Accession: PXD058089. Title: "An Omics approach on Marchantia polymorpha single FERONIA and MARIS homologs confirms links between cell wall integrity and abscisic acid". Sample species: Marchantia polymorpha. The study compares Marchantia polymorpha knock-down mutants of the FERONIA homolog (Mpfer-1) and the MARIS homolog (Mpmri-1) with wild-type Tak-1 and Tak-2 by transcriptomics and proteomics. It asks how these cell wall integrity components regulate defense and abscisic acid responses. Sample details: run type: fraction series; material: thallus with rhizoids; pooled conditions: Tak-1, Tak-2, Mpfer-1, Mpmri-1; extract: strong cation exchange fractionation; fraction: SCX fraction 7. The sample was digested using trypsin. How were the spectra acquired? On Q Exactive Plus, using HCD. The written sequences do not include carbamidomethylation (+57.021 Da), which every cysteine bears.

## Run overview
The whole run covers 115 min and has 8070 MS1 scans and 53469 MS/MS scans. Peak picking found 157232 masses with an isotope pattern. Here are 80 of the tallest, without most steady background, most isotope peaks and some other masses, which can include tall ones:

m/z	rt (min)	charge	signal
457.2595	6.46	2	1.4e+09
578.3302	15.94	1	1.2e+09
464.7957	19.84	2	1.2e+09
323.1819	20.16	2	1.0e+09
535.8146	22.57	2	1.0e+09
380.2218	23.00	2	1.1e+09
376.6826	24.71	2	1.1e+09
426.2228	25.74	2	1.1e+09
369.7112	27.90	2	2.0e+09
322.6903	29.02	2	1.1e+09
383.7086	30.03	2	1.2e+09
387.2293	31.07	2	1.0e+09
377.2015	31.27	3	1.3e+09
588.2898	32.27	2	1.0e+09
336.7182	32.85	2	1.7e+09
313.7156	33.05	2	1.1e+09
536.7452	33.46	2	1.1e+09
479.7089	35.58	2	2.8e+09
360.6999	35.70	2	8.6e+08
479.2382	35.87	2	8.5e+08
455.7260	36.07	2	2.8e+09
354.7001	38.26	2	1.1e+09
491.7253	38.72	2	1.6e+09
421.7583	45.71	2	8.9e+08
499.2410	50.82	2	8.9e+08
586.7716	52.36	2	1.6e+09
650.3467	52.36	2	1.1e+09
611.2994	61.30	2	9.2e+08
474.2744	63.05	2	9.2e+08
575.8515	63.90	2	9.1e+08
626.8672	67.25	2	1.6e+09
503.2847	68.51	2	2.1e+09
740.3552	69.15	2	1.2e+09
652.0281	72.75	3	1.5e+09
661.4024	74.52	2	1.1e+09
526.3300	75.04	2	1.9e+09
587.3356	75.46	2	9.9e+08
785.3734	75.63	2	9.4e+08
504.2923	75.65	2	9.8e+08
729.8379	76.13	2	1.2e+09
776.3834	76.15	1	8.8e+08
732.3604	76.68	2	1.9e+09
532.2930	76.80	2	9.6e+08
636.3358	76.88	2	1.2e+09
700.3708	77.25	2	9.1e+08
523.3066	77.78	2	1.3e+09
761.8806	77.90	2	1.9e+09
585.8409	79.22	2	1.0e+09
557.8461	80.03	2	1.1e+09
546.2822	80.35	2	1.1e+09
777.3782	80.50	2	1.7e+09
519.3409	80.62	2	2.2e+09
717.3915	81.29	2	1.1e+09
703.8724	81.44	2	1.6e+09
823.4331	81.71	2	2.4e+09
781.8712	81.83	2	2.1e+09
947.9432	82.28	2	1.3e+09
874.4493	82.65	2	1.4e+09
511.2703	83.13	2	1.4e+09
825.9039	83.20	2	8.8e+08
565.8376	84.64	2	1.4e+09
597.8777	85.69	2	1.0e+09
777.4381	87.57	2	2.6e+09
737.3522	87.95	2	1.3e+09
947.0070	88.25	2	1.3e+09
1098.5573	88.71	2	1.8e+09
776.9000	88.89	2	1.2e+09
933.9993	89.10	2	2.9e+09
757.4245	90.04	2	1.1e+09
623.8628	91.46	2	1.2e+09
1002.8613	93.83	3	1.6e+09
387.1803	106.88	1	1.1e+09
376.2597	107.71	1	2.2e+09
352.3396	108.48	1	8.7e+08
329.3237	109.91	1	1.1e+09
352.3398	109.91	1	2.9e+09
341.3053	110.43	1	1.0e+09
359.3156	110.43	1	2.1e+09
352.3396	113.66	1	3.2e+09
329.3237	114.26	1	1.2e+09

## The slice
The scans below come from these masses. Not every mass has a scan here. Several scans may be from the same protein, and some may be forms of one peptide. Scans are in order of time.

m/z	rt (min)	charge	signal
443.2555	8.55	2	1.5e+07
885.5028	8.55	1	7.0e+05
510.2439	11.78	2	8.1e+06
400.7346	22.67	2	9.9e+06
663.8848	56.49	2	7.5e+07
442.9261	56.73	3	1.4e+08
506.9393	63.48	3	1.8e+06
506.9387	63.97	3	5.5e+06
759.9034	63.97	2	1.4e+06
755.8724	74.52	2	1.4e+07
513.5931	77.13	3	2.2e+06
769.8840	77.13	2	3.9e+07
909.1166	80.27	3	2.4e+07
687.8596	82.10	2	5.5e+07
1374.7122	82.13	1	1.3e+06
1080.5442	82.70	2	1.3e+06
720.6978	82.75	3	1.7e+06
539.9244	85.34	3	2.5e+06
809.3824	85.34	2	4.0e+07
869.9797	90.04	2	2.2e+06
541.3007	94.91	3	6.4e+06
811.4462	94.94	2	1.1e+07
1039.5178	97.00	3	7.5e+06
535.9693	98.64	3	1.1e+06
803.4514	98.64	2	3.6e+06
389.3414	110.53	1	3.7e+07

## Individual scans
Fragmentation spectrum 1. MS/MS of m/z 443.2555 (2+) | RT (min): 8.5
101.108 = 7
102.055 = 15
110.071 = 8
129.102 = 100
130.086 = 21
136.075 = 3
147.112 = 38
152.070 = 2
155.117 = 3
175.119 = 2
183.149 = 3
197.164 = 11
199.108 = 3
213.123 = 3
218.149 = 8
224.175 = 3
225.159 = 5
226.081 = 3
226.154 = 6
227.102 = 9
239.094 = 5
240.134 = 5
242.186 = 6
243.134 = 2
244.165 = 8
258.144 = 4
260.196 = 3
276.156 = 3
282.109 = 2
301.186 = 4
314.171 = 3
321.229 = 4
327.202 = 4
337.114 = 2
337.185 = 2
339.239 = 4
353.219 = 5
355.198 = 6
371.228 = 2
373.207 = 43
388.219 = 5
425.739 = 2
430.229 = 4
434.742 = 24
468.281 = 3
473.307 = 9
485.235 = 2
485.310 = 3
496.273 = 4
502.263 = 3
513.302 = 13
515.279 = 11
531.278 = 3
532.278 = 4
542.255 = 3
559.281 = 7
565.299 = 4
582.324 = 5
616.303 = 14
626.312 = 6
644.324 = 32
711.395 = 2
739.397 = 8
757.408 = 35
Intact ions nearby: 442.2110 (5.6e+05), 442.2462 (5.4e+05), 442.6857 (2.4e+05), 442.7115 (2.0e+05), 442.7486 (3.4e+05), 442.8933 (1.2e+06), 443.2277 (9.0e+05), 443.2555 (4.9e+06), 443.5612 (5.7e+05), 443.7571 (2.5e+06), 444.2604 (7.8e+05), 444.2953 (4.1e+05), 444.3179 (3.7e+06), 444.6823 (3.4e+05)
Interpretation: KLEAAPEK
How sure: 99%
Source protein: LysM domain-containing protein (AXG93_4448s1050, A0A176VD03)
Ion assignments: 147.11: y1 +K | 276.16: y2 +E | 373.21: y3 +P | 515.28: y5 +AA | 258.14: y5++ | 644.32: y6 +E | 757.41: y7 +L | 242.19: b2 +KL | 371.23: b3 +E | 513.30: b5 +AA | 739.40: b7 +PE | 129.10: y1-H2O | 130.09: y1-NH3 | 355.20: y3-H2O | 626.31: y6-H2O | 224.18: b2-H2O | 225.16: b2-NH3 | 353.22: b3-H2O | 213.12: b4-NH3++ | 496.27: b5-NH3 | 101.11: a1 | 485.31: a5 | 434.74: prec-NH3++ | 199.11: int PE-CO | 227.10: int PE | 240.13: int AAP | 243.13: int LE | 314.17: int LEA | 102.06: immonium E
Probably mixed in: KPIENEGGNSGPK, 3+, precursor 442.89. Ions: 226.15: b2 | 244.17: y2 | 301.19: y3 | 339.24: b3 | 388.22: y4 | 468.28: b4 | 502.26: y5 | 559.28: y6 | 582.32: b5 | 616.30: y7

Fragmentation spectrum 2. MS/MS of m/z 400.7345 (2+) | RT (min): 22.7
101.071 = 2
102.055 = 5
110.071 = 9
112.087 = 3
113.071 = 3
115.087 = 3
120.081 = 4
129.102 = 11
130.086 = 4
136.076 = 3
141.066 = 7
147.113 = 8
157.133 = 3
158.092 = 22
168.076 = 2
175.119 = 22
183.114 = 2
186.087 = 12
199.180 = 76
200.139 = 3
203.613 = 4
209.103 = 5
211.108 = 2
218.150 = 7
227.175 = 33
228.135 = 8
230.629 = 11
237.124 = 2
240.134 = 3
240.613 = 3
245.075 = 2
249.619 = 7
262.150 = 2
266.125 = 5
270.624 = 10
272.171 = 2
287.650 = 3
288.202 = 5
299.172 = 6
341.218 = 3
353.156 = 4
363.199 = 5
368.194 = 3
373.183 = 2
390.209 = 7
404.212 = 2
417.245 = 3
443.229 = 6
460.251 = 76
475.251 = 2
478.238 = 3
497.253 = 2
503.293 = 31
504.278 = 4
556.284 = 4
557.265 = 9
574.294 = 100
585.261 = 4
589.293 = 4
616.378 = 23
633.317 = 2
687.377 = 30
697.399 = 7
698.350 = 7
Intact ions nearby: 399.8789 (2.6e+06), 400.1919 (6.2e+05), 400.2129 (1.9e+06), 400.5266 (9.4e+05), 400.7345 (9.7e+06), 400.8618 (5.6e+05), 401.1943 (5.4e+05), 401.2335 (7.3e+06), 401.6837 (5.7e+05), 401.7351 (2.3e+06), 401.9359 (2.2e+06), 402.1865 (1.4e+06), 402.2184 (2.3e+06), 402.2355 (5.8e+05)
Interpretation: ILNPSTR
How sure: 99%
Source protein: NADP-dependent glyceraldehyde-3-phosphate dehydrogenase (AXG93_3128s1080, A0A176WFT8)
Ion assignments: 175.12: y1 +R | 363.20: y3 +ST | 460.25: y4 +P | 230.63: y4++ | 574.29: y5 +N | 287.65: y5++ | 687.38: y6 +L | 227.18: b2 +IL | 341.22: b3 +N | 158.09: y1-NH3 | 443.23: y4-NH3 | 556.28: y5-H2O | 557.27: y5-NH3 | 199.18: a2 | 200.14: int LN-CO | 228.14: int LN | 112.09: immonium R-NH3

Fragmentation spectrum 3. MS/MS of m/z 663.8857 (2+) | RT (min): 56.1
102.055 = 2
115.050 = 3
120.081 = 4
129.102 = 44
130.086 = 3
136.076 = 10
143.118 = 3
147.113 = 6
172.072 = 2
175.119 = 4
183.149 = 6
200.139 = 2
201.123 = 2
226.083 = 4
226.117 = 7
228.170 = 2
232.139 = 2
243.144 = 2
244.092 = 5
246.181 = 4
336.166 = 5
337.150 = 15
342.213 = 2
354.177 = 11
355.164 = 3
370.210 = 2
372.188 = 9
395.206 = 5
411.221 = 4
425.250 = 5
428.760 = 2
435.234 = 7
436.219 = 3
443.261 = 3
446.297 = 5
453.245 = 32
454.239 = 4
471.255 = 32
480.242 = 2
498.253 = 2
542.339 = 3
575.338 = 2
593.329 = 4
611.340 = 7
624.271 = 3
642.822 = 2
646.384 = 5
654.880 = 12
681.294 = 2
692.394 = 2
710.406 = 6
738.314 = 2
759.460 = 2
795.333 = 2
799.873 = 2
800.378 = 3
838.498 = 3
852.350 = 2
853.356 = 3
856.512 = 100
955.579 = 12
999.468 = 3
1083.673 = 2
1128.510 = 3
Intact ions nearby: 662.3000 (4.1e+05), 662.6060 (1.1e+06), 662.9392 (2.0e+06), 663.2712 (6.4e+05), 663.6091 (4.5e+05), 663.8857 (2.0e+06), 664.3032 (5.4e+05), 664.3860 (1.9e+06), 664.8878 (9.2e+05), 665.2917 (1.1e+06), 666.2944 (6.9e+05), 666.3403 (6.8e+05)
Interpretation: ENKVPIAESLVK
How sure: 99%
Source protein: NADP-dependent glyceraldehyde-3-phosphate dehydrogenase (AXG93_3128s1080, A0A176WFT8)
Ion assignments: 147.11: y1 +K | 246.18: y2 +V | 446.30: y4 +SL | 575.34: y5 +E | 759.46: y7 +IA | 856.51: y8 +P | 428.76: y8++ | 955.58: y9 +V | 1083.67: y10 +K | 542.34: y10++ | 244.09: b2 +EN | 372.19: b3 +K | 471.26: b4 +V | 129.10: y1-H2O | 130.09: y1-NH3 | 228.17: y2-H2O | 838.50: y8-H2O | 226.08: b2-H2O | 354.18: b3-H2O | 355.16: b3-NH3 | 453.25: b4-H2O | 102.06: a1 | 443.26: a4 | 654.88: prec-H2O++ | 201.12: int SL | 243.14: int NK | 342.21: int NKV | 411.22: int PIAE | 498.25: int PIAES | 611.34: int PIAESL
Probably mixed in: GGGSYGFGSGYGSGGGGGGDYGR, 3+, precursor 662.61. Ions: 115.05: b2 | 172.07: b3 | 175.12: y1 | 232.14: y2 | 395.21: y3 | 624.27: y6 | 681.29: y7 | 738.31: y8 | 795.33: y9

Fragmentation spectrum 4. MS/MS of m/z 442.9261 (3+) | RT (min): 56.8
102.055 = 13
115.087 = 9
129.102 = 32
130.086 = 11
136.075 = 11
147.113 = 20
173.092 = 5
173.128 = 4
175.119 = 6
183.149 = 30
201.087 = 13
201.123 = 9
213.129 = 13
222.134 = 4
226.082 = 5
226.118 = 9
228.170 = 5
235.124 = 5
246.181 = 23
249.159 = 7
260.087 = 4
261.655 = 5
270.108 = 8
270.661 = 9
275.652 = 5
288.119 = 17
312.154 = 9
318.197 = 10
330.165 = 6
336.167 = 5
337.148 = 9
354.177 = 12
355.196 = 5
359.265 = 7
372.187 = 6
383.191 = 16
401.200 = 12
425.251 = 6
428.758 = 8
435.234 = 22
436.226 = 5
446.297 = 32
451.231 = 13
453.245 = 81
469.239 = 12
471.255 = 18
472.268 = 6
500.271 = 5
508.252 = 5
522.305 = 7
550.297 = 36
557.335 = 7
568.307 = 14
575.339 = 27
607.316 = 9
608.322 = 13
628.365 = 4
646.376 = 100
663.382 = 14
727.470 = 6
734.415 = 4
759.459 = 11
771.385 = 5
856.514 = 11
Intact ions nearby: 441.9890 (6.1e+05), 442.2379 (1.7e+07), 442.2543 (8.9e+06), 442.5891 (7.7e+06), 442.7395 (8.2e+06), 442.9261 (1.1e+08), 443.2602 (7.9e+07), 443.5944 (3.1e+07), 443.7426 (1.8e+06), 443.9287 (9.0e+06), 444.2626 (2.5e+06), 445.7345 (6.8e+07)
The same neutral mass as scan 3, in a different charge state. Recurring here: scan 3's b4, y1, y2, y4, y5, y7, y8 and y8++.
Interpretation: ENKVPIAESLVK
How sure: 99%
Source protein: NADP-dependent glyceraldehyde-3-phosphate dehydrogenase (AXG93_3128s1080, A0A176WFT8)
Ion assignments: 147.11: y1 +K | 246.18: y2 +V | 359.27: y3 +L | 446.30: y4 +S | 575.34: y5 +E | 646.38: y6 +A | 759.46: y7 +I | 856.51: y8 +P | 428.76: y8++ | 372.19: b3 +ENK | 471.26: b4 +V | 568.31: b5 +P | 129.10: y1-H2O | 130.09: y1-NH3 | 228.17: y2-H2O | 628.37: y6-H2O | 226.08: b2-H2O | 354.18: b3-H2O | 453.25: b4-H2O | 550.30: b5-H2O | 275.65: b5-H2O++ | 663.38: b6-H2O | 734.42: b7-H2O | 102.06: a1 | 173.09: int AE-CO | 173.13: int SL-CO | 201.09: int AE | 201.12: int SL | 270.11: int AES-H2O | 288.12: int AES | 312.15: int ESL-H2O | 330.17: int ESL | 401.20: int IAES

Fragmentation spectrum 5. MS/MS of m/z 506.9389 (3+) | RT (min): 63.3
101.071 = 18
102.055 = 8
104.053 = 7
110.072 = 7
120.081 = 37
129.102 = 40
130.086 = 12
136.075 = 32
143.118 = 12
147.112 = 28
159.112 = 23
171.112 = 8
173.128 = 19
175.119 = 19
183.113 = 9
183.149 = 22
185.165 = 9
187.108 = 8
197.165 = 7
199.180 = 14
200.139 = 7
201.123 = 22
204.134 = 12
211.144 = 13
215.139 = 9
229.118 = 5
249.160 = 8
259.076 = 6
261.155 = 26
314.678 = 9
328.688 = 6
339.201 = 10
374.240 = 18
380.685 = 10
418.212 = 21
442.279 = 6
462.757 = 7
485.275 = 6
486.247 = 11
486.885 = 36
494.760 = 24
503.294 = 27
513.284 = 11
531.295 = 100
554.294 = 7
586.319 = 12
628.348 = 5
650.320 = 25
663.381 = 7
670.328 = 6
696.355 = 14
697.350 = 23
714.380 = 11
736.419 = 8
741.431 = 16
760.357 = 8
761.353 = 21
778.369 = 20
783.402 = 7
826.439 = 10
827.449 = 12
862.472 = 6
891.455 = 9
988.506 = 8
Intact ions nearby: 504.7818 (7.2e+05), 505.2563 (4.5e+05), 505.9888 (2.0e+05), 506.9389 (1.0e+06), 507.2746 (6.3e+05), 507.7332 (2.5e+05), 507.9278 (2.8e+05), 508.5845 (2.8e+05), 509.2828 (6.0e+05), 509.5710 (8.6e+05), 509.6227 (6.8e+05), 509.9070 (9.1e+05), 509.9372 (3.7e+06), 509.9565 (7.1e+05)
Interpretation: KASMIPLQM[Oxidation]ELGGK
How sure: 99%
Source protein: NADP-dependent glyceraldehyde-3-phosphate dehydrogenase (AXG93_3128s1080, A0A176WFT8)
Ion assignments: 147.11: y1 +K | 204.13: y2 +G | 261.16: y3 +G | 374.24: y4 +L | 650.32: y6 +M[Oxidation]E | 778.37: y7 +Q | 891.46: y8 +L | 988.51: y9 +P | 494.76: y9++ | 200.14: b2 +KA | 418.21: b4 +SM | 531.30: b5 +I | 628.35: b6 +P | 314.68: b6++ | 741.43: b7 +L | 129.10: y1-H2O | 130.09: y1-NH3 | 187.11: y2-NH3 | 485.28: y5-H2O | 586.32: y6-CH4SO | 714.38: y7-CH4SO | 761.35: y7-NH3 | 380.69: y7-H2O++ | 462.76: y9-CH4SO++ | 183.11: b2-NH3 | 513.28: b5-H2O | 143.12: int LG-CO | 171.11: int LG | 183.15: int IP-CO | 211.14: int IP | 339.20: int PLQ | 101.07: immonium Q | 102.06: immonium E | 104.05: immonium M

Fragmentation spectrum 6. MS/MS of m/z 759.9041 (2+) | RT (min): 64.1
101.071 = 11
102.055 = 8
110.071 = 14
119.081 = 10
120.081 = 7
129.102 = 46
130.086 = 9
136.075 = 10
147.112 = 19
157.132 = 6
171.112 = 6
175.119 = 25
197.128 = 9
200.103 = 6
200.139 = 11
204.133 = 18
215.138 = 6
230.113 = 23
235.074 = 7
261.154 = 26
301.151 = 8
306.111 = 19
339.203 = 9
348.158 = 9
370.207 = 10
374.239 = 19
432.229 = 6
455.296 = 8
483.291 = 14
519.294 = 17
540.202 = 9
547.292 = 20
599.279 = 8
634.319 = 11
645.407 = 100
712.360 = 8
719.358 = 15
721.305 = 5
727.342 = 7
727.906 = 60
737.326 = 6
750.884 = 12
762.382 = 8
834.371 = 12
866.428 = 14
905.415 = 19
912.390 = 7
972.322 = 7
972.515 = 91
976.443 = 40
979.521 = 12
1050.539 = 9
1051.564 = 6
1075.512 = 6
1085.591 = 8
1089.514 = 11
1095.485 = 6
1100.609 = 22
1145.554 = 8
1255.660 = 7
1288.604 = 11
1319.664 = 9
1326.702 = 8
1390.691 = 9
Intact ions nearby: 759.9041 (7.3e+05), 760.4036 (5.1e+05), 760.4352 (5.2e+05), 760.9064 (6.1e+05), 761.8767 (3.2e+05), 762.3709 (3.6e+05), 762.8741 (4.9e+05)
The same neutral mass as scan 5, in a different charge state. A modification may sit on another residue here, which would move the fragments between the two sites. Shared peaks include that scan's b2, y1, y2, y3 and y4.
Interpretation: KASM[Oxidation]IPLQMELGGK
How sure: 99%
Source protein: NADP-dependent glyceraldehyde-3-phosphate dehydrogenase (AXG93_3128s1080, A0A176WFT8)
Ion assignments: 147.11: y1 +K | 204.13: y2 +G | 261.15: y3 +G | 374.24: y4 +L | 634.32: y6 +ME | 762.38: y7 +Q | 972.52: y9 +PL | 1085.59: y10 +I | 1319.66: y12 +SM[Oxidation] | 1390.69: y13 +A | 200.14: b2 +KA | 547.29: b5 +SM[Oxidation]I | 1145.55: b10 | 129.10: y1-H2O | 130.09: y1-NH3 | 1255.66: y12-CH4SO | 1326.70: y13-CH4SO | 483.29: b5-CH4SO | 370.21: b7-H2O++ | 519.29: a5 | 727.91: prec-CH4SO++ | 750.88: prec-H2O++ | 306.11: int ASM[Oxidation] | 339.20: int PLQ | 348.16: int SM[Oxidation]I | 599.28: int PLQME | 101.07: immonium Q | 102.06: immonium E

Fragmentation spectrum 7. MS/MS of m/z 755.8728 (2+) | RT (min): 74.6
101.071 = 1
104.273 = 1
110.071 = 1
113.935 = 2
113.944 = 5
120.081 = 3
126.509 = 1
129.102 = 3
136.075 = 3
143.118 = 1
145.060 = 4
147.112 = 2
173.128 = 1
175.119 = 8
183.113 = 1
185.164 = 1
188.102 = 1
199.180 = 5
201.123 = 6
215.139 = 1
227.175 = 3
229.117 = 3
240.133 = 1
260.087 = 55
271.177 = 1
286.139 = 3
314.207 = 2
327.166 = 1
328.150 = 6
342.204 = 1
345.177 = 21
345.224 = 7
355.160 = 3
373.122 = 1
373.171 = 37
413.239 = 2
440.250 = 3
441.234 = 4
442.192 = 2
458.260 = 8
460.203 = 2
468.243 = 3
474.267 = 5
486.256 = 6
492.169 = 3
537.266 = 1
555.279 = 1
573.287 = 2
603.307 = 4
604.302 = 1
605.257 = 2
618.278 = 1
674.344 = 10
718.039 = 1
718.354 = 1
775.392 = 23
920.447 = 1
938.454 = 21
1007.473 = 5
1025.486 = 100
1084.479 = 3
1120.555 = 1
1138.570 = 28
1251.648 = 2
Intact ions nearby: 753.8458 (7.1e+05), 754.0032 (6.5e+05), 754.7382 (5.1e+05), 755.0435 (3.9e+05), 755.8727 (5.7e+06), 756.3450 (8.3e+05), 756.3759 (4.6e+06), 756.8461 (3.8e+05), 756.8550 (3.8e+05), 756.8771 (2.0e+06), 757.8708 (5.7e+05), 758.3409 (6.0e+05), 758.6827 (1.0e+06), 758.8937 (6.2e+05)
Interpretation: SGDLISYTAEEGIR
How sure: 99%
Source protein: NADP-dependent glyceraldehyde-3-phosphate dehydrogenase (AXG93_3128s1080, A0A176WFT8)
Ion assignments: 175.12: y1 +R | 345.22: y3 +GI | 474.27: y4 +E | 603.31: y5 +E | 674.34: y6 +A | 775.39: y7 +T | 938.45: y8 +Y | 1025.49: y9 +S | 1138.57: y10 +I | 1251.65: y11 +L | 145.06: b2 +SG | 260.09: b3 +D | 373.17: b4 +L | 486.26: b5 +I | 573.29: b6 +S | 271.18: y2-NH3 | 920.45: y8-H2O | 1007.47: y9-H2O | 1120.56: y10-H2O | 355.16: b4-H2O | 468.24: b5-H2O | 555.28: b6-H2O | 345.18: a4 | 458.26: a5 | 173.13: int IS-CO | 183.11: int IS-H2O | 199.18: int LI-CO | 201.12: int IS | 227.18: int LI | 229.12: int DL | 286.14: int GDL | 314.21: int LIS | 342.20: int DLI | 136.08: immonium Y

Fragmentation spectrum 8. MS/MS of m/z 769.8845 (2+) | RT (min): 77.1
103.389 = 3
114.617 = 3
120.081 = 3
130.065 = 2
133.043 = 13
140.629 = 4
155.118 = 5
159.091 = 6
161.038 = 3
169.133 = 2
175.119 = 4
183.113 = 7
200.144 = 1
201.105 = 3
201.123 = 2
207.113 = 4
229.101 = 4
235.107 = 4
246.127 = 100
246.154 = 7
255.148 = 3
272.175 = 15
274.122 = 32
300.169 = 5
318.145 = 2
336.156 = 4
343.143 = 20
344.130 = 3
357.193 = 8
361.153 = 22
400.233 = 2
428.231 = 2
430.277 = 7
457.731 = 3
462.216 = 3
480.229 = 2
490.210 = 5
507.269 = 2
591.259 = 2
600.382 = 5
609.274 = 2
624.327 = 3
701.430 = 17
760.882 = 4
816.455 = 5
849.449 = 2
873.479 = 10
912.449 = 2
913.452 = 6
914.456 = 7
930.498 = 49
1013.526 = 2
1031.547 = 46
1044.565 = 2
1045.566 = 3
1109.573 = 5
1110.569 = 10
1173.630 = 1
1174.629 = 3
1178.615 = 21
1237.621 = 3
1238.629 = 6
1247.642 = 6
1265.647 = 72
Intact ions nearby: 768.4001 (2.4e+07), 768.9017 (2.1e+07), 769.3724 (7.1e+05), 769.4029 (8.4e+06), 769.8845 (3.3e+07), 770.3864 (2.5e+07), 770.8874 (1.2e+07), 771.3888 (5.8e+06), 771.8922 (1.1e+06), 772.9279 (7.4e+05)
Interpretation: CISFTGGDTGIAIAR
How sure: 99%
Source protein: NADP-dependent glyceraldehyde-3-phosphate dehydrogenase (AXG93_3128s1080, A0A176WFT8)
Ion assignments: 175.12: y1 +R | 246.15: y2 +A | 430.28: y4 +AI | 600.38: y6 +GI | 701.43: y7 +T | 816.46: y8 +D | 873.48: y9 +G | 930.50: y10 +G | 1031.55: y11 +T | 1178.62: y12 +F | 1265.65: y13 +S | 274.12: b2 +CI | 361.15: b3 +S | 609.27: b5 +FT | 507.27: y11-H2O++ | 1247.64: y13-H2O | 624.33: y13-H2O++ | 343.14: b3-H2O | 490.21: b4-H2O | 591.26: b5-H2O | 133.04: a1 | 246.13: a2 | 760.88: prec-H2O++ | 183.11: int IS-H2O | 201.12: int IS | 207.11: int SF-CO | 235.11: int SF | 318.15: int SFT-H2O | 336.16: int SFT | 120.08: immonium F

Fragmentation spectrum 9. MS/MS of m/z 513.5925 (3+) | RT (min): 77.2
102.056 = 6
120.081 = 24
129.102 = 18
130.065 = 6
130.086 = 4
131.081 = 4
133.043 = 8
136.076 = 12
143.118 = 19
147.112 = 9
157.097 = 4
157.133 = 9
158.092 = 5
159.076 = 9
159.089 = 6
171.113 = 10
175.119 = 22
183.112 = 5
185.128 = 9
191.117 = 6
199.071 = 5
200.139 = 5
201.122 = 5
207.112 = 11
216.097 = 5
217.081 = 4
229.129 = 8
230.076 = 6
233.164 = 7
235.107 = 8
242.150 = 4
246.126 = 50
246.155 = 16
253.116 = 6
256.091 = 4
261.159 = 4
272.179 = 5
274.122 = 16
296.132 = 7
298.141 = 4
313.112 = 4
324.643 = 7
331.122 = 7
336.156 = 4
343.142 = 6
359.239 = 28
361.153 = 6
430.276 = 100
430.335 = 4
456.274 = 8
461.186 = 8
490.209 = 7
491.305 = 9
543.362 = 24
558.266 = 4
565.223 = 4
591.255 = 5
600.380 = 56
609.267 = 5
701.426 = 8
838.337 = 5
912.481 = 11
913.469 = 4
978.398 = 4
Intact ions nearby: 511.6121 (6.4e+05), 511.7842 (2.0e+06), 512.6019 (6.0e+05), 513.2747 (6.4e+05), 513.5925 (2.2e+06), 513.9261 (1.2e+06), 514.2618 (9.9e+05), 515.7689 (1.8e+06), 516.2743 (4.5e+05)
Same neutral mass as scan 8, in a different charge state and at about the same time. Shared peaks include that scan's b2, b3, b5, y1, y2, y4, y6 and y7.
Interpretation: CISFTGGDTGIAIAR
How sure: 99%
Source protein: NADP-dependent glyceraldehyde-3-phosphate dehydrogenase (AXG93_3128s1080, A0A176WFT8)
Ion assignments: 175.12: y1 +R | 246.16: y2 +A | 359.24: y3 +I | 430.28: y4 +A | 543.36: y5 +I | 600.38: y6 +G | 701.43: y7 +T | 274.12: b2 +CI | 361.15: b3 +S | 609.27: b5 +FT | 838.34: b8 +GGD | 158.09: y1-NH3 | 229.13: y2-NH3 | 912.48: y10-H2O | 913.47: y10-NH3 | 343.14: b3-H2O | 490.21: b4-H2O | 591.26: b5-H2O | 978.40: b10-H2O | 133.04: a1 | 246.13: a2 | 131.08: int TG-CO | 143.12: int GI-CO | 157.13: int IA-CO | 159.08: int TG | 171.11: int GI | 183.11: int IS-H2O | 185.13: int IA | 199.07: int DT-H2O | 201.12: int IS | 207.11: int SF-CO | 216.10: int TGG | 217.08: int DT | 230.08: int GGD | 235.11: int SF | 242.15: int GIA | 331.12: int TGGD | 336.16: int SFT | 120.08: immonium F

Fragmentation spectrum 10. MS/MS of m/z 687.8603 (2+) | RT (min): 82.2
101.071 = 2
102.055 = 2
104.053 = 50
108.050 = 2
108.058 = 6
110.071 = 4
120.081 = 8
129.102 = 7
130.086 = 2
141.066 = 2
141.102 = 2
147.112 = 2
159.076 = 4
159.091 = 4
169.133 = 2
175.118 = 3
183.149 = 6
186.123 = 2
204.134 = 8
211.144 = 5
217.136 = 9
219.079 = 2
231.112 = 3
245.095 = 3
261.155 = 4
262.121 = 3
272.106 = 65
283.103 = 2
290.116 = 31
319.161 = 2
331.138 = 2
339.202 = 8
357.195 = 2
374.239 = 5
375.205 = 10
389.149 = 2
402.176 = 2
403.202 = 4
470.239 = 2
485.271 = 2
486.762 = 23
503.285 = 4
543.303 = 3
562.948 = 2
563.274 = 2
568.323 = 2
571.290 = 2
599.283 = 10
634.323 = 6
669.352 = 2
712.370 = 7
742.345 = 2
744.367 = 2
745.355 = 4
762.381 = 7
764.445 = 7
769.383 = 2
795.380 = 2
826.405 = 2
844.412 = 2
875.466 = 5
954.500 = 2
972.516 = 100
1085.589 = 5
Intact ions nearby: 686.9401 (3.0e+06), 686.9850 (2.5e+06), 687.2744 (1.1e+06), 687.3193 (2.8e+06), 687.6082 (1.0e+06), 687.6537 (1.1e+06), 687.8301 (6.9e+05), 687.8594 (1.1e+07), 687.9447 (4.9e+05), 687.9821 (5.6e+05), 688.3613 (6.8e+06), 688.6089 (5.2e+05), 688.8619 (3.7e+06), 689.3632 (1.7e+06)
Compared with scan 6, the neutral mass is about 144.09 Da lighter. Recurring here: that scan's y1, y2, y3, y4, y6, y7, y9 and y10. Shifted by that mass: scan 6's b5 to 403.20 (b4 here).
Interpretation: ASMIPLQMELGGK
How sure: 99%
Source protein: NADP-dependent glyceraldehyde-3-phosphate dehydrogenase (AXG93_3128s1080, A0A176WFT8)
Ion assignments: 147.11: y1 +K | 204.13: y2 +G | 261.16: y3 +G | 374.24: y4 +L | 503.29: y5 +E | 634.32: y6 +M | 762.38: y7 +Q | 875.47: y8 +L | 972.52: y9 +P | 486.76: y9++ | 1085.59: y10 +I | 543.30: y10++ | 159.08: b2 +AS | 290.12: b3 +M | 403.20: b4 +I | 129.10: y1-H2O | 130.09: y1-NH3 | 186.12: y2-H2O | 485.27: y5-H2O | 744.37: y7-H2O | 745.36: y7-NH3 | 954.50: y9-H2O | 141.07: b2-H2O | 272.11: b3-H2O | 262.12: a3 | 375.21: a4 | 183.15: int IP-CO | 211.14: int IP | 219.08: int SM | 339.20: int PLQ | 389.15: int QME | 470.24: int PLQM | 599.28: int PLQME | 712.37: int PLQMEL | 101.07: immonium Q | 102.06: immonium E | 104.05: immonium M

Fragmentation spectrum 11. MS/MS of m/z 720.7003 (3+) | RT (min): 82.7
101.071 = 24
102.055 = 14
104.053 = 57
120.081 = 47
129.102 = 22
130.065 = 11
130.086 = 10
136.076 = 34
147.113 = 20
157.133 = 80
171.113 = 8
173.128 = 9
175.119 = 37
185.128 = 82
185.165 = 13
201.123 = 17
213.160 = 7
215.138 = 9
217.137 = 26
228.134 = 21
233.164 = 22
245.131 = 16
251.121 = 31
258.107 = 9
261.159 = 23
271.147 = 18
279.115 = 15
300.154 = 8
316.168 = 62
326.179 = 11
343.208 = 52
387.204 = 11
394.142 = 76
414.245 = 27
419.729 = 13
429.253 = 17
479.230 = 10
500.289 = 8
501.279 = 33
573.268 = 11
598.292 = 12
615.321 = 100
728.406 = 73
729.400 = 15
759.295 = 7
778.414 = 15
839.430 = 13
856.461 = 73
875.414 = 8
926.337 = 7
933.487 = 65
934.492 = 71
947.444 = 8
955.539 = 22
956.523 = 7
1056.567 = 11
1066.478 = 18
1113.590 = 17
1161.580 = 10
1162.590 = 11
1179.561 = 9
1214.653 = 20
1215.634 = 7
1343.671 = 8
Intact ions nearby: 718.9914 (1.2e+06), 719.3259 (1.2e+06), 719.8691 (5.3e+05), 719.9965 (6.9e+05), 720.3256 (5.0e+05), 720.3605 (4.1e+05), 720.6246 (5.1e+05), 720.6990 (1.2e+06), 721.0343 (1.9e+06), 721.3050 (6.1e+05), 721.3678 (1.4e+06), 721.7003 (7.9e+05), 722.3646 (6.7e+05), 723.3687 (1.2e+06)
Interpretation: AIMIADAMETGTVQINSAPAR
How sure: 99%
Source protein: NADP-dependent glyceraldehyde-3-phosphate dehydrogenase (AXG93_3128s1080, A0A176WFT8)
Ion assignments: 175.12: y1 +R | 343.21: y3 +PA | 414.25: y4 +A | 501.28: y5 +S | 728.41: y7 +IN | 856.46: y8 +Q | 955.54: y9 +V | 1056.57: y10 +T | 1113.59: y11 +G | 1214.65: y12 +T | 1343.67: y13 +E | 185.13: b2 +AI | 316.17: b3 +M | 429.25: b4 +I | 500.29: b5 +A | 615.32: b6 +D | 326.18: y3-NH3 | 598.29: y6-NH3 | 839.43: y8-NH3 | 419.73: y8-H2O++ | 157.13: a2 | 173.13: int TV-CO | 201.12: int TV | 217.14: int IM-CO | 228.13: int VQ | 245.13: int IM | 258.11: int ADA | 300.15: int IAD | 101.07: immonium Q | 102.06: immonium E | 104.05: immonium M

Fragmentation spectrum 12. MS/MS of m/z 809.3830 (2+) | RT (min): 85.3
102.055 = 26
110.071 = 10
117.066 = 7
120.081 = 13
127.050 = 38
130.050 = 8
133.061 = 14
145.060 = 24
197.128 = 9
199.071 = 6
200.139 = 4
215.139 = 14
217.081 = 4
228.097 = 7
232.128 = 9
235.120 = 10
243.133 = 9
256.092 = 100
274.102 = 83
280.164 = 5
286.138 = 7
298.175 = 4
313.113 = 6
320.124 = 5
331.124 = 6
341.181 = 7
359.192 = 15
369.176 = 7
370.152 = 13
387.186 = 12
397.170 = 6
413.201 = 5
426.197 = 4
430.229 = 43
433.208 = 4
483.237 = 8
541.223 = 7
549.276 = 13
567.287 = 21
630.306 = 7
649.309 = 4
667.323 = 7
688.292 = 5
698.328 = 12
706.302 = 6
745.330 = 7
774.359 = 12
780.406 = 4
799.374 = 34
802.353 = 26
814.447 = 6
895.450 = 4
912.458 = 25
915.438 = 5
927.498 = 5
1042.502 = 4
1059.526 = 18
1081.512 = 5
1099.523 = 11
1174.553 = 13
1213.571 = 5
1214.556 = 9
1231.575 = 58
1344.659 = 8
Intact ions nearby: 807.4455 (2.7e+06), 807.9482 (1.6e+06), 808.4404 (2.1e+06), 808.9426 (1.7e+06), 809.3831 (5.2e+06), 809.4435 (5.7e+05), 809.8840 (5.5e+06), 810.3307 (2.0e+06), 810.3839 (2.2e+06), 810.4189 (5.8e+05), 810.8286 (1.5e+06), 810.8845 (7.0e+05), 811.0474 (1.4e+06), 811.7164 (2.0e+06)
Interpretation: GSEIGDFLTMHPTVN
How sure: 99%
Source protein: NADP-dependent glyceraldehyde-3-phosphate dehydrogenase (AXG93_3128s1080, A0A176WFT8)
Ion assignments: 133.06: y1 +N | 232.13: y2 +V | 430.23: y4 +PT | 567.29: y5 +H | 698.33: y6 +M | 799.37: y7 +T | 912.46: y8 +L | 1059.53: y9 +F | 1174.55: y10 +D | 1231.58: y11 +G | 1344.66: y12 +I | 145.06: b2 +GS | 274.10: b3 +E | 387.19: b4 +I | 706.30: b7 +GDF | 413.20: y4-NH3 | 549.28: y5-H2O | 1042.50: y9-NH3 | 1213.57: y11-H2O | 1214.56: y11-NH3 | 127.05: b2-H2O | 256.09: b3-H2O | 369.18: b4-H2O | 426.20: b5-H2O | 541.22: b6-H2O | 688.29: b7-H2O | 117.07: a2 | 359.19: a4 | 197.13: int LT-H2O | 199.07: int SE-H2O | 215.14: int LT | 217.08: int SE | 235.12: int HP | 243.13: int EI | 280.16: int PTV-H2O | 286.14: int IGD | 298.18: int PTV | 320.12: int GDF | 370.15: int TMH | 433.21: int IGDF | 483.24: int LTMH | 102.06: immonium E | 110.07: immonium H | 120.08: immonium F

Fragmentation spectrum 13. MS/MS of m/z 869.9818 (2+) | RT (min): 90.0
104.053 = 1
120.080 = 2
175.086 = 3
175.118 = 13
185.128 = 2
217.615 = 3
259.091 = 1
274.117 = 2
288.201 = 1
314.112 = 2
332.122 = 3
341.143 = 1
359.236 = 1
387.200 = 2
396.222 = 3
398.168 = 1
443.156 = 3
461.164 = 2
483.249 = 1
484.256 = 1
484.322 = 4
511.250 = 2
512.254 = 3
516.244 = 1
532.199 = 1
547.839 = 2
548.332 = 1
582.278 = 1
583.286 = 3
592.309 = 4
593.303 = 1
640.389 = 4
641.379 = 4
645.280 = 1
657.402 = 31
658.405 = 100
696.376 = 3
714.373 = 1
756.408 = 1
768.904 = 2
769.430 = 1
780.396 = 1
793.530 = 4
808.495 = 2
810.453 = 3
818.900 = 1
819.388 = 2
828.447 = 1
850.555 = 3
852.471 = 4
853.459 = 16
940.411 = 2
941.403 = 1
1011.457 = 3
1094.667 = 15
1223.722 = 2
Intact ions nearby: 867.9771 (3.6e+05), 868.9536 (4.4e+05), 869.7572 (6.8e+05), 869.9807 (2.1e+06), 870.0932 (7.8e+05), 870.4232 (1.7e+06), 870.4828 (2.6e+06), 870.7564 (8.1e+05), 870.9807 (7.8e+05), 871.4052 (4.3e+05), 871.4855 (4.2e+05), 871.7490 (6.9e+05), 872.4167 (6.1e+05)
Interpretation: IAW[Oxidation]EEPFGPVLPVIR
How sure: 90%
Source protein: NADP-dependent glyceraldehyde-3-phosphate dehydrogenase (AXG93_3128s1080, A0A176WFT8)
Ion assignments: 175.12: y1 +R | 288.20: y2 +I | 484.32: y4 +PV | 793.53: y7 +PVL | 850.56: y8 +G | 1094.67: y10 +PF | 547.84: y10++ | 1223.72: y11 +E | 185.13: b2 +IA | 387.20: b3 +W[Oxidation] | 516.24: b4 +E | 645.28: b5 +E | 768.90: y13-H2O++ | 120.08: immonium F

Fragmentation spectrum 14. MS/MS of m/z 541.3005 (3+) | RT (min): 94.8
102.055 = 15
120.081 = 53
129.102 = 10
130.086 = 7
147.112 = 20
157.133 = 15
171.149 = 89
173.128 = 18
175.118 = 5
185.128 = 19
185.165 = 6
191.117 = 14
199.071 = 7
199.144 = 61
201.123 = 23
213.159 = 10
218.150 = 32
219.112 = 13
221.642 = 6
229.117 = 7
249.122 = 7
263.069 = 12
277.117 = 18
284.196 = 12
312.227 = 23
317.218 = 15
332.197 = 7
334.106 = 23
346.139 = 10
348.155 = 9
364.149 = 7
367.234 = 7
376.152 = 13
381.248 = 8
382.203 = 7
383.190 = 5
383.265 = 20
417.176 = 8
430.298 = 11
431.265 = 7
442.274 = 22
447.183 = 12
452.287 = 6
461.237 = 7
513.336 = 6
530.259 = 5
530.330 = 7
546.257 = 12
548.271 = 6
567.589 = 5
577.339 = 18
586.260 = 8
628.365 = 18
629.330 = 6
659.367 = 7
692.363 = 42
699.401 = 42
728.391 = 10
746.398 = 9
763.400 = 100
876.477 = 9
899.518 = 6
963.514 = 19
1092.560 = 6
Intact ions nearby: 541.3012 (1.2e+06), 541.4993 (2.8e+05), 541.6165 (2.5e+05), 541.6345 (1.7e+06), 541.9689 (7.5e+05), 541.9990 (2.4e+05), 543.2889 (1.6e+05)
Interpretation: VVLAFESIADM[Oxidation]LVAK
How sure: 99%
Source protein: NADP-dependent glyceraldehyde-3-phosphate dehydrogenase (AXG93_3128s1080, A0A176WFT8)
Ion assignments: 147.11: y1 +K | 218.15: y2 +A | 317.22: y3 +V | 430.30: y4 +L | 577.34: y5 +M[Oxidation] | 692.36: y6 +D | 763.40: y7 +A | 382.20: y7++ | 876.48: y8 +I | 963.51: y9 +S | 1092.56: y10 +E | 199.14: b2 +VV | 312.23: b3 +L | 383.27: b4 +A | 530.33: b5 +F | 659.37: b6 +E | 746.40: b7 +S | 129.10: y1-H2O | 130.09: y1-NH3 | 201.12: y2-NH3 | 513.34: y5-CH4SO | 628.37: y6-CH4SO | 699.40: y7-CH4SO | 899.52: y9-CH4SO | 728.39: b7-H2O | 171.15: a2 | 157.13: int LA-CO | 185.13: int LA | 185.17: int VL-CO | 191.12: int AF-CO | 213.16: int VL | 219.11: int AF | 249.12: int FE-CO | 263.07: int DM[Oxidation] | 277.12: int FE | 284.20: int VLA | 332.20: int LAF | 334.11: int ADM[Oxidation] | 346.14: int FES-H2O | 348.16: int AFE | 364.15: int FES | 376.15: int DM[Oxidation]L | 431.27: int VLAF | 461.24: int LAFE | 102.06: immonium E | 120.08: immonium F

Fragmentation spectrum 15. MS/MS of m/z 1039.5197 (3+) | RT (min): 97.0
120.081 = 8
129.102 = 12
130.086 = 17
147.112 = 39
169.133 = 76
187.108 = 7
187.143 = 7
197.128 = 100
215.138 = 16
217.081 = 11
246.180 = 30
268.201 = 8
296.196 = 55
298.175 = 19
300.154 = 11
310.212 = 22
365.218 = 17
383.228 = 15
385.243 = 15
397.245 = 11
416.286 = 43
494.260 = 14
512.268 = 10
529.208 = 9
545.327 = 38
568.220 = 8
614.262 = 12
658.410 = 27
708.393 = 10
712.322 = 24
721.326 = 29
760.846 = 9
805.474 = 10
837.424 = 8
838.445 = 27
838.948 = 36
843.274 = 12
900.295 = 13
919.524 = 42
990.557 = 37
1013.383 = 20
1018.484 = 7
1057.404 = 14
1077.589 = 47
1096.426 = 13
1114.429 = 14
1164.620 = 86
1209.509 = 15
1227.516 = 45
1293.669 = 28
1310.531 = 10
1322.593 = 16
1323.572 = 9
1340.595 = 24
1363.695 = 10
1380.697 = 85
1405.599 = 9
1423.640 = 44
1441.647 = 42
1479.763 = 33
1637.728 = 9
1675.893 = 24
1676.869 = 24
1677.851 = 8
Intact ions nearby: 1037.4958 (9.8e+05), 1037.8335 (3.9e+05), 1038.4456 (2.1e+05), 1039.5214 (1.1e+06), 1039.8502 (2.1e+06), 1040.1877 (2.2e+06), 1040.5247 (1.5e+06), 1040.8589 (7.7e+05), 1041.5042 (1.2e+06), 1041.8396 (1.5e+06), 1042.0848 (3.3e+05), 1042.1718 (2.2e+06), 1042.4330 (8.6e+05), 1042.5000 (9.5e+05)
Interpretation: LTIGPPEEDCDITPVVSESSANFIEGLVK
How sure: 99%
Source protein: NADP-dependent glyceraldehyde-3-phosphate dehydrogenase (AXG93_3128s1080, A0A176WFT8)
Ion assignments: 147.11: y1 +K | 246.18: y2 +V | 416.29: y4 +GL | 545.33: y5 +E | 658.41: y6 +I | 805.47: y7 +F | 919.52: y8 +N | 990.56: y9 +A | 1077.59: y10 +S | 1164.62: y11 +S | 1293.67: y12 +E | 1380.70: y13 +S | 1479.76: y14 +V | 1675.89: y16 +PV | 838.45: y16++ | 215.14: b2 +LT | 385.24: b4 +IG | 708.39: b7 +PPE | 1227.52: b11 | 1340.60: b12 +I | 1441.65: b13 +T | 129.10: y1-H2O | 130.09: y1-NH3 | 197.13: b2-H2O | 310.21: b3-H2O | 1209.51: b11-H2O | 1322.59: b12-H2O | 1423.64: b13-H2O | 187.14: a2 | 187.11: int VS | 217.08: int SE | 296.20: int PVV | 298.18: int TPV | 300.15: int IEG | 365.22: int IGPP | 383.23: int PVVS | 397.25: int TPVV | 512.27: int PVVSE | 568.22: int PPEED | 120.08: immonium F | 838.95: y16++ iso1

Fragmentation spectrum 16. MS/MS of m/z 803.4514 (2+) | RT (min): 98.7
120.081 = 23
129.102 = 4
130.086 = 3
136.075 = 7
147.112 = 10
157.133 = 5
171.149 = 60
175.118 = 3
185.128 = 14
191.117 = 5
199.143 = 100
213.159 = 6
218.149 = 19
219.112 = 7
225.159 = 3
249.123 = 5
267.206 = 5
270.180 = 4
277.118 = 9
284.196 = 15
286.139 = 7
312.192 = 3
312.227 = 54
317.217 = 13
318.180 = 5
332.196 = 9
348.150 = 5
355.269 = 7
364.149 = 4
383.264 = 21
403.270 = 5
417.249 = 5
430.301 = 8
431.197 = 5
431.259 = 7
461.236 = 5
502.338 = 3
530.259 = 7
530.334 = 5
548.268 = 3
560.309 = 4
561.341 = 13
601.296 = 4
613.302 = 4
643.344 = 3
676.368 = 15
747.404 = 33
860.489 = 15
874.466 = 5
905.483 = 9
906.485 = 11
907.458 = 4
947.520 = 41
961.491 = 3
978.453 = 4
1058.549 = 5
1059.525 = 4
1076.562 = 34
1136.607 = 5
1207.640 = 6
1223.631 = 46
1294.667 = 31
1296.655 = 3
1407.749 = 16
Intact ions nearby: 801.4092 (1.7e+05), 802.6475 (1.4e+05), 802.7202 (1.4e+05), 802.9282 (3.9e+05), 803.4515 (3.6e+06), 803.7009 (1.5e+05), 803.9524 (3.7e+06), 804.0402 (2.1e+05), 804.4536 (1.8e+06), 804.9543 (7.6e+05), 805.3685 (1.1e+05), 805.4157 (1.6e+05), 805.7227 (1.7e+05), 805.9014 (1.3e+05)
Compared with scan 14, this peptide measures about 15.99 Da lighter. Shared peaks include that scan's b2, b3, b4, b5, y1, y2, y3 and y4. Moved by the same mass: scan 14's y5 to 561.34, y6 to 676.37, y7 to 747.40, y8 to 860.49, y9 to 947.52.
Interpretation: VVLAFESIADMLVAK
How sure: 99%
Source protein: NADP-dependent glyceraldehyde-3-phosphate dehydrogenase (AXG93_3128s1080, A0A176WFT8)
Ion assignments: 147.11: y1 +K | 218.15: y2 +A | 317.22: y3 +V | 430.30: y4 +L | 561.34: y5 +M | 676.37: y6 +D | 747.40: y7 +A | 860.49: y8 +I | 947.52: y9 +S | 1076.56: y10 +E | 1223.63: y11 +F | 1294.67: y12 +A | 1407.75: y13 +L | 199.14: b2 +VV | 312.23: b3 +L | 383.26: b4 +A | 530.33: b5 +F | 129.10: y1-H2O | 130.09: y1-NH3 | 1058.55: y10-H2O | 171.15: a2 | 355.27: a4 | 502.34: a5 | 157.13: int LA-CO | 185.13: int LA | 191.12: int AF-CO | 213.16: int VL | 219.11: int AF | 249.12: int FE-CO | 277.12: int FE | 284.20: int VLA | 332.20: int LAF | 364.15: int FES | 431.20: int IADM | 461.24: int LAFE | 120.08: immonium F

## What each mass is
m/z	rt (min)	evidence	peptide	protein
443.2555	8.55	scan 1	KLEAAPEK	LysM domain-containing protein (A0A176VD03)
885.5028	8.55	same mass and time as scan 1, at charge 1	KLEAAPEK	LysM domain-containing protein (A0A176VD03)
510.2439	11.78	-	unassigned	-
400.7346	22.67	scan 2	ILNPSTR	NADP-dependent glyceraldehyde-3-phosphate dehydrogenase (A0A176WFT8)
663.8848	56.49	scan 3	ENKVPIAESLVK	NADP-dependent glyceraldehyde-3-phosphate dehydrogenase (A0A176WFT8)
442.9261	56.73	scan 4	ENKVPIAESLVK	NADP-dependent glyceraldehyde-3-phosphate dehydrogenase (A0A176WFT8)
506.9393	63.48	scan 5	KASMIPLQM[Oxidation]ELGGK	NADP-dependent glyceraldehyde-3-phosphate dehydrogenase (A0A176WFT8)
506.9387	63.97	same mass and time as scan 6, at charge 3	KASM[Oxidation]IPLQMELGGK	NADP-dependent glyceraldehyde-3-phosphate dehydrogenase (A0A176WFT8)
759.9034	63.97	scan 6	KASM[Oxidation]IPLQMELGGK	NADP-dependent glyceraldehyde-3-phosphate dehydrogenase (A0A176WFT8)
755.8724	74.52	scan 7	SGDLISYTAEEGIR	NADP-dependent glyceraldehyde-3-phosphate dehydrogenase (A0A176WFT8)
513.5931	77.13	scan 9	CISFTGGDTGIAIAR	NADP-dependent glyceraldehyde-3-phosphate dehydrogenase (A0A176WFT8)
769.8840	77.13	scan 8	CISFTGGDTGIAIAR	NADP-dependent glyceraldehyde-3-phosphate dehydrogenase (A0A176WFT8)
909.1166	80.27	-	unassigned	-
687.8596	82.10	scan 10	ASMIPLQMELGGK	NADP-dependent glyceraldehyde-3-phosphate dehydrogenase (A0A176WFT8)
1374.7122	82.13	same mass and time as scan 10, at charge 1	ASMIPLQMELGGK	NADP-dependent glyceraldehyde-3-phosphate dehydrogenase (A0A176WFT8)
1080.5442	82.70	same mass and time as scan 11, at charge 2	AIMIADAMETGTVQINSAPAR	NADP-dependent glyceraldehyde-3-phosphate dehydrogenase (A0A176WFT8)
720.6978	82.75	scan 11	AIMIADAMETGTVQINSAPAR	NADP-dependent glyceraldehyde-3-phosphate dehydrogenase (A0A176WFT8)
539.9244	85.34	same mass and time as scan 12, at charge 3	GSEIGDFLTMHPTVN	NADP-dependent glyceraldehyde-3-phosphate dehydrogenase (A0A176WFT8)
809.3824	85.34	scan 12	GSEIGDFLTMHPTVN	NADP-dependent glyceraldehyde-3-phosphate dehydrogenase (A0A176WFT8)
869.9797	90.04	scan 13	IAW[Oxidation]EEPFGPVLPVIR	NADP-dependent glyceraldehyde-3-phosphate dehydrogenase (A0A176WFT8)
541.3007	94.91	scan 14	VVLAFESIADM[Oxidation]LVAK	NADP-dependent glyceraldehyde-3-phosphate dehydrogenase (A0A176WFT8)
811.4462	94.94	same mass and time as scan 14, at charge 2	VVLAFESIADM[Oxidation]LVAK	NADP-dependent glyceraldehyde-3-phosphate dehydrogenase (A0A176WFT8)
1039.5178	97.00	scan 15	LTIGPPEEDCDITPVVSESSANFIEGLVK	NADP-dependent glyceraldehyde-3-phosphate dehydrogenase (A0A176WFT8)
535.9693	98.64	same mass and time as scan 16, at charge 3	VVLAFESIADMLVAK	NADP-dependent glyceraldehyde-3-phosphate dehydrogenase (A0A176WFT8)
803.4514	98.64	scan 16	VVLAFESIADMLVAK	NADP-dependent glyceraldehyde-3-phosphate dehydrogenase (A0A176WFT8)
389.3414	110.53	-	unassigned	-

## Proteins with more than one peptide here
- Scans 2, 3, 4, 5, 6, 7, 8, 9, 10, 11, 12, 13, 14, 15 and 16: 11 peptides of NADP-dependent glyceraldehyde-3-phosphate dehydrogenase (AXG93_3128s1080, A0A176WFT8). These scans cover residues 35-41, 90-101, 117-130, 225-268, 303-317, 325-353, 387-401 and 431-451 of its 661 residues.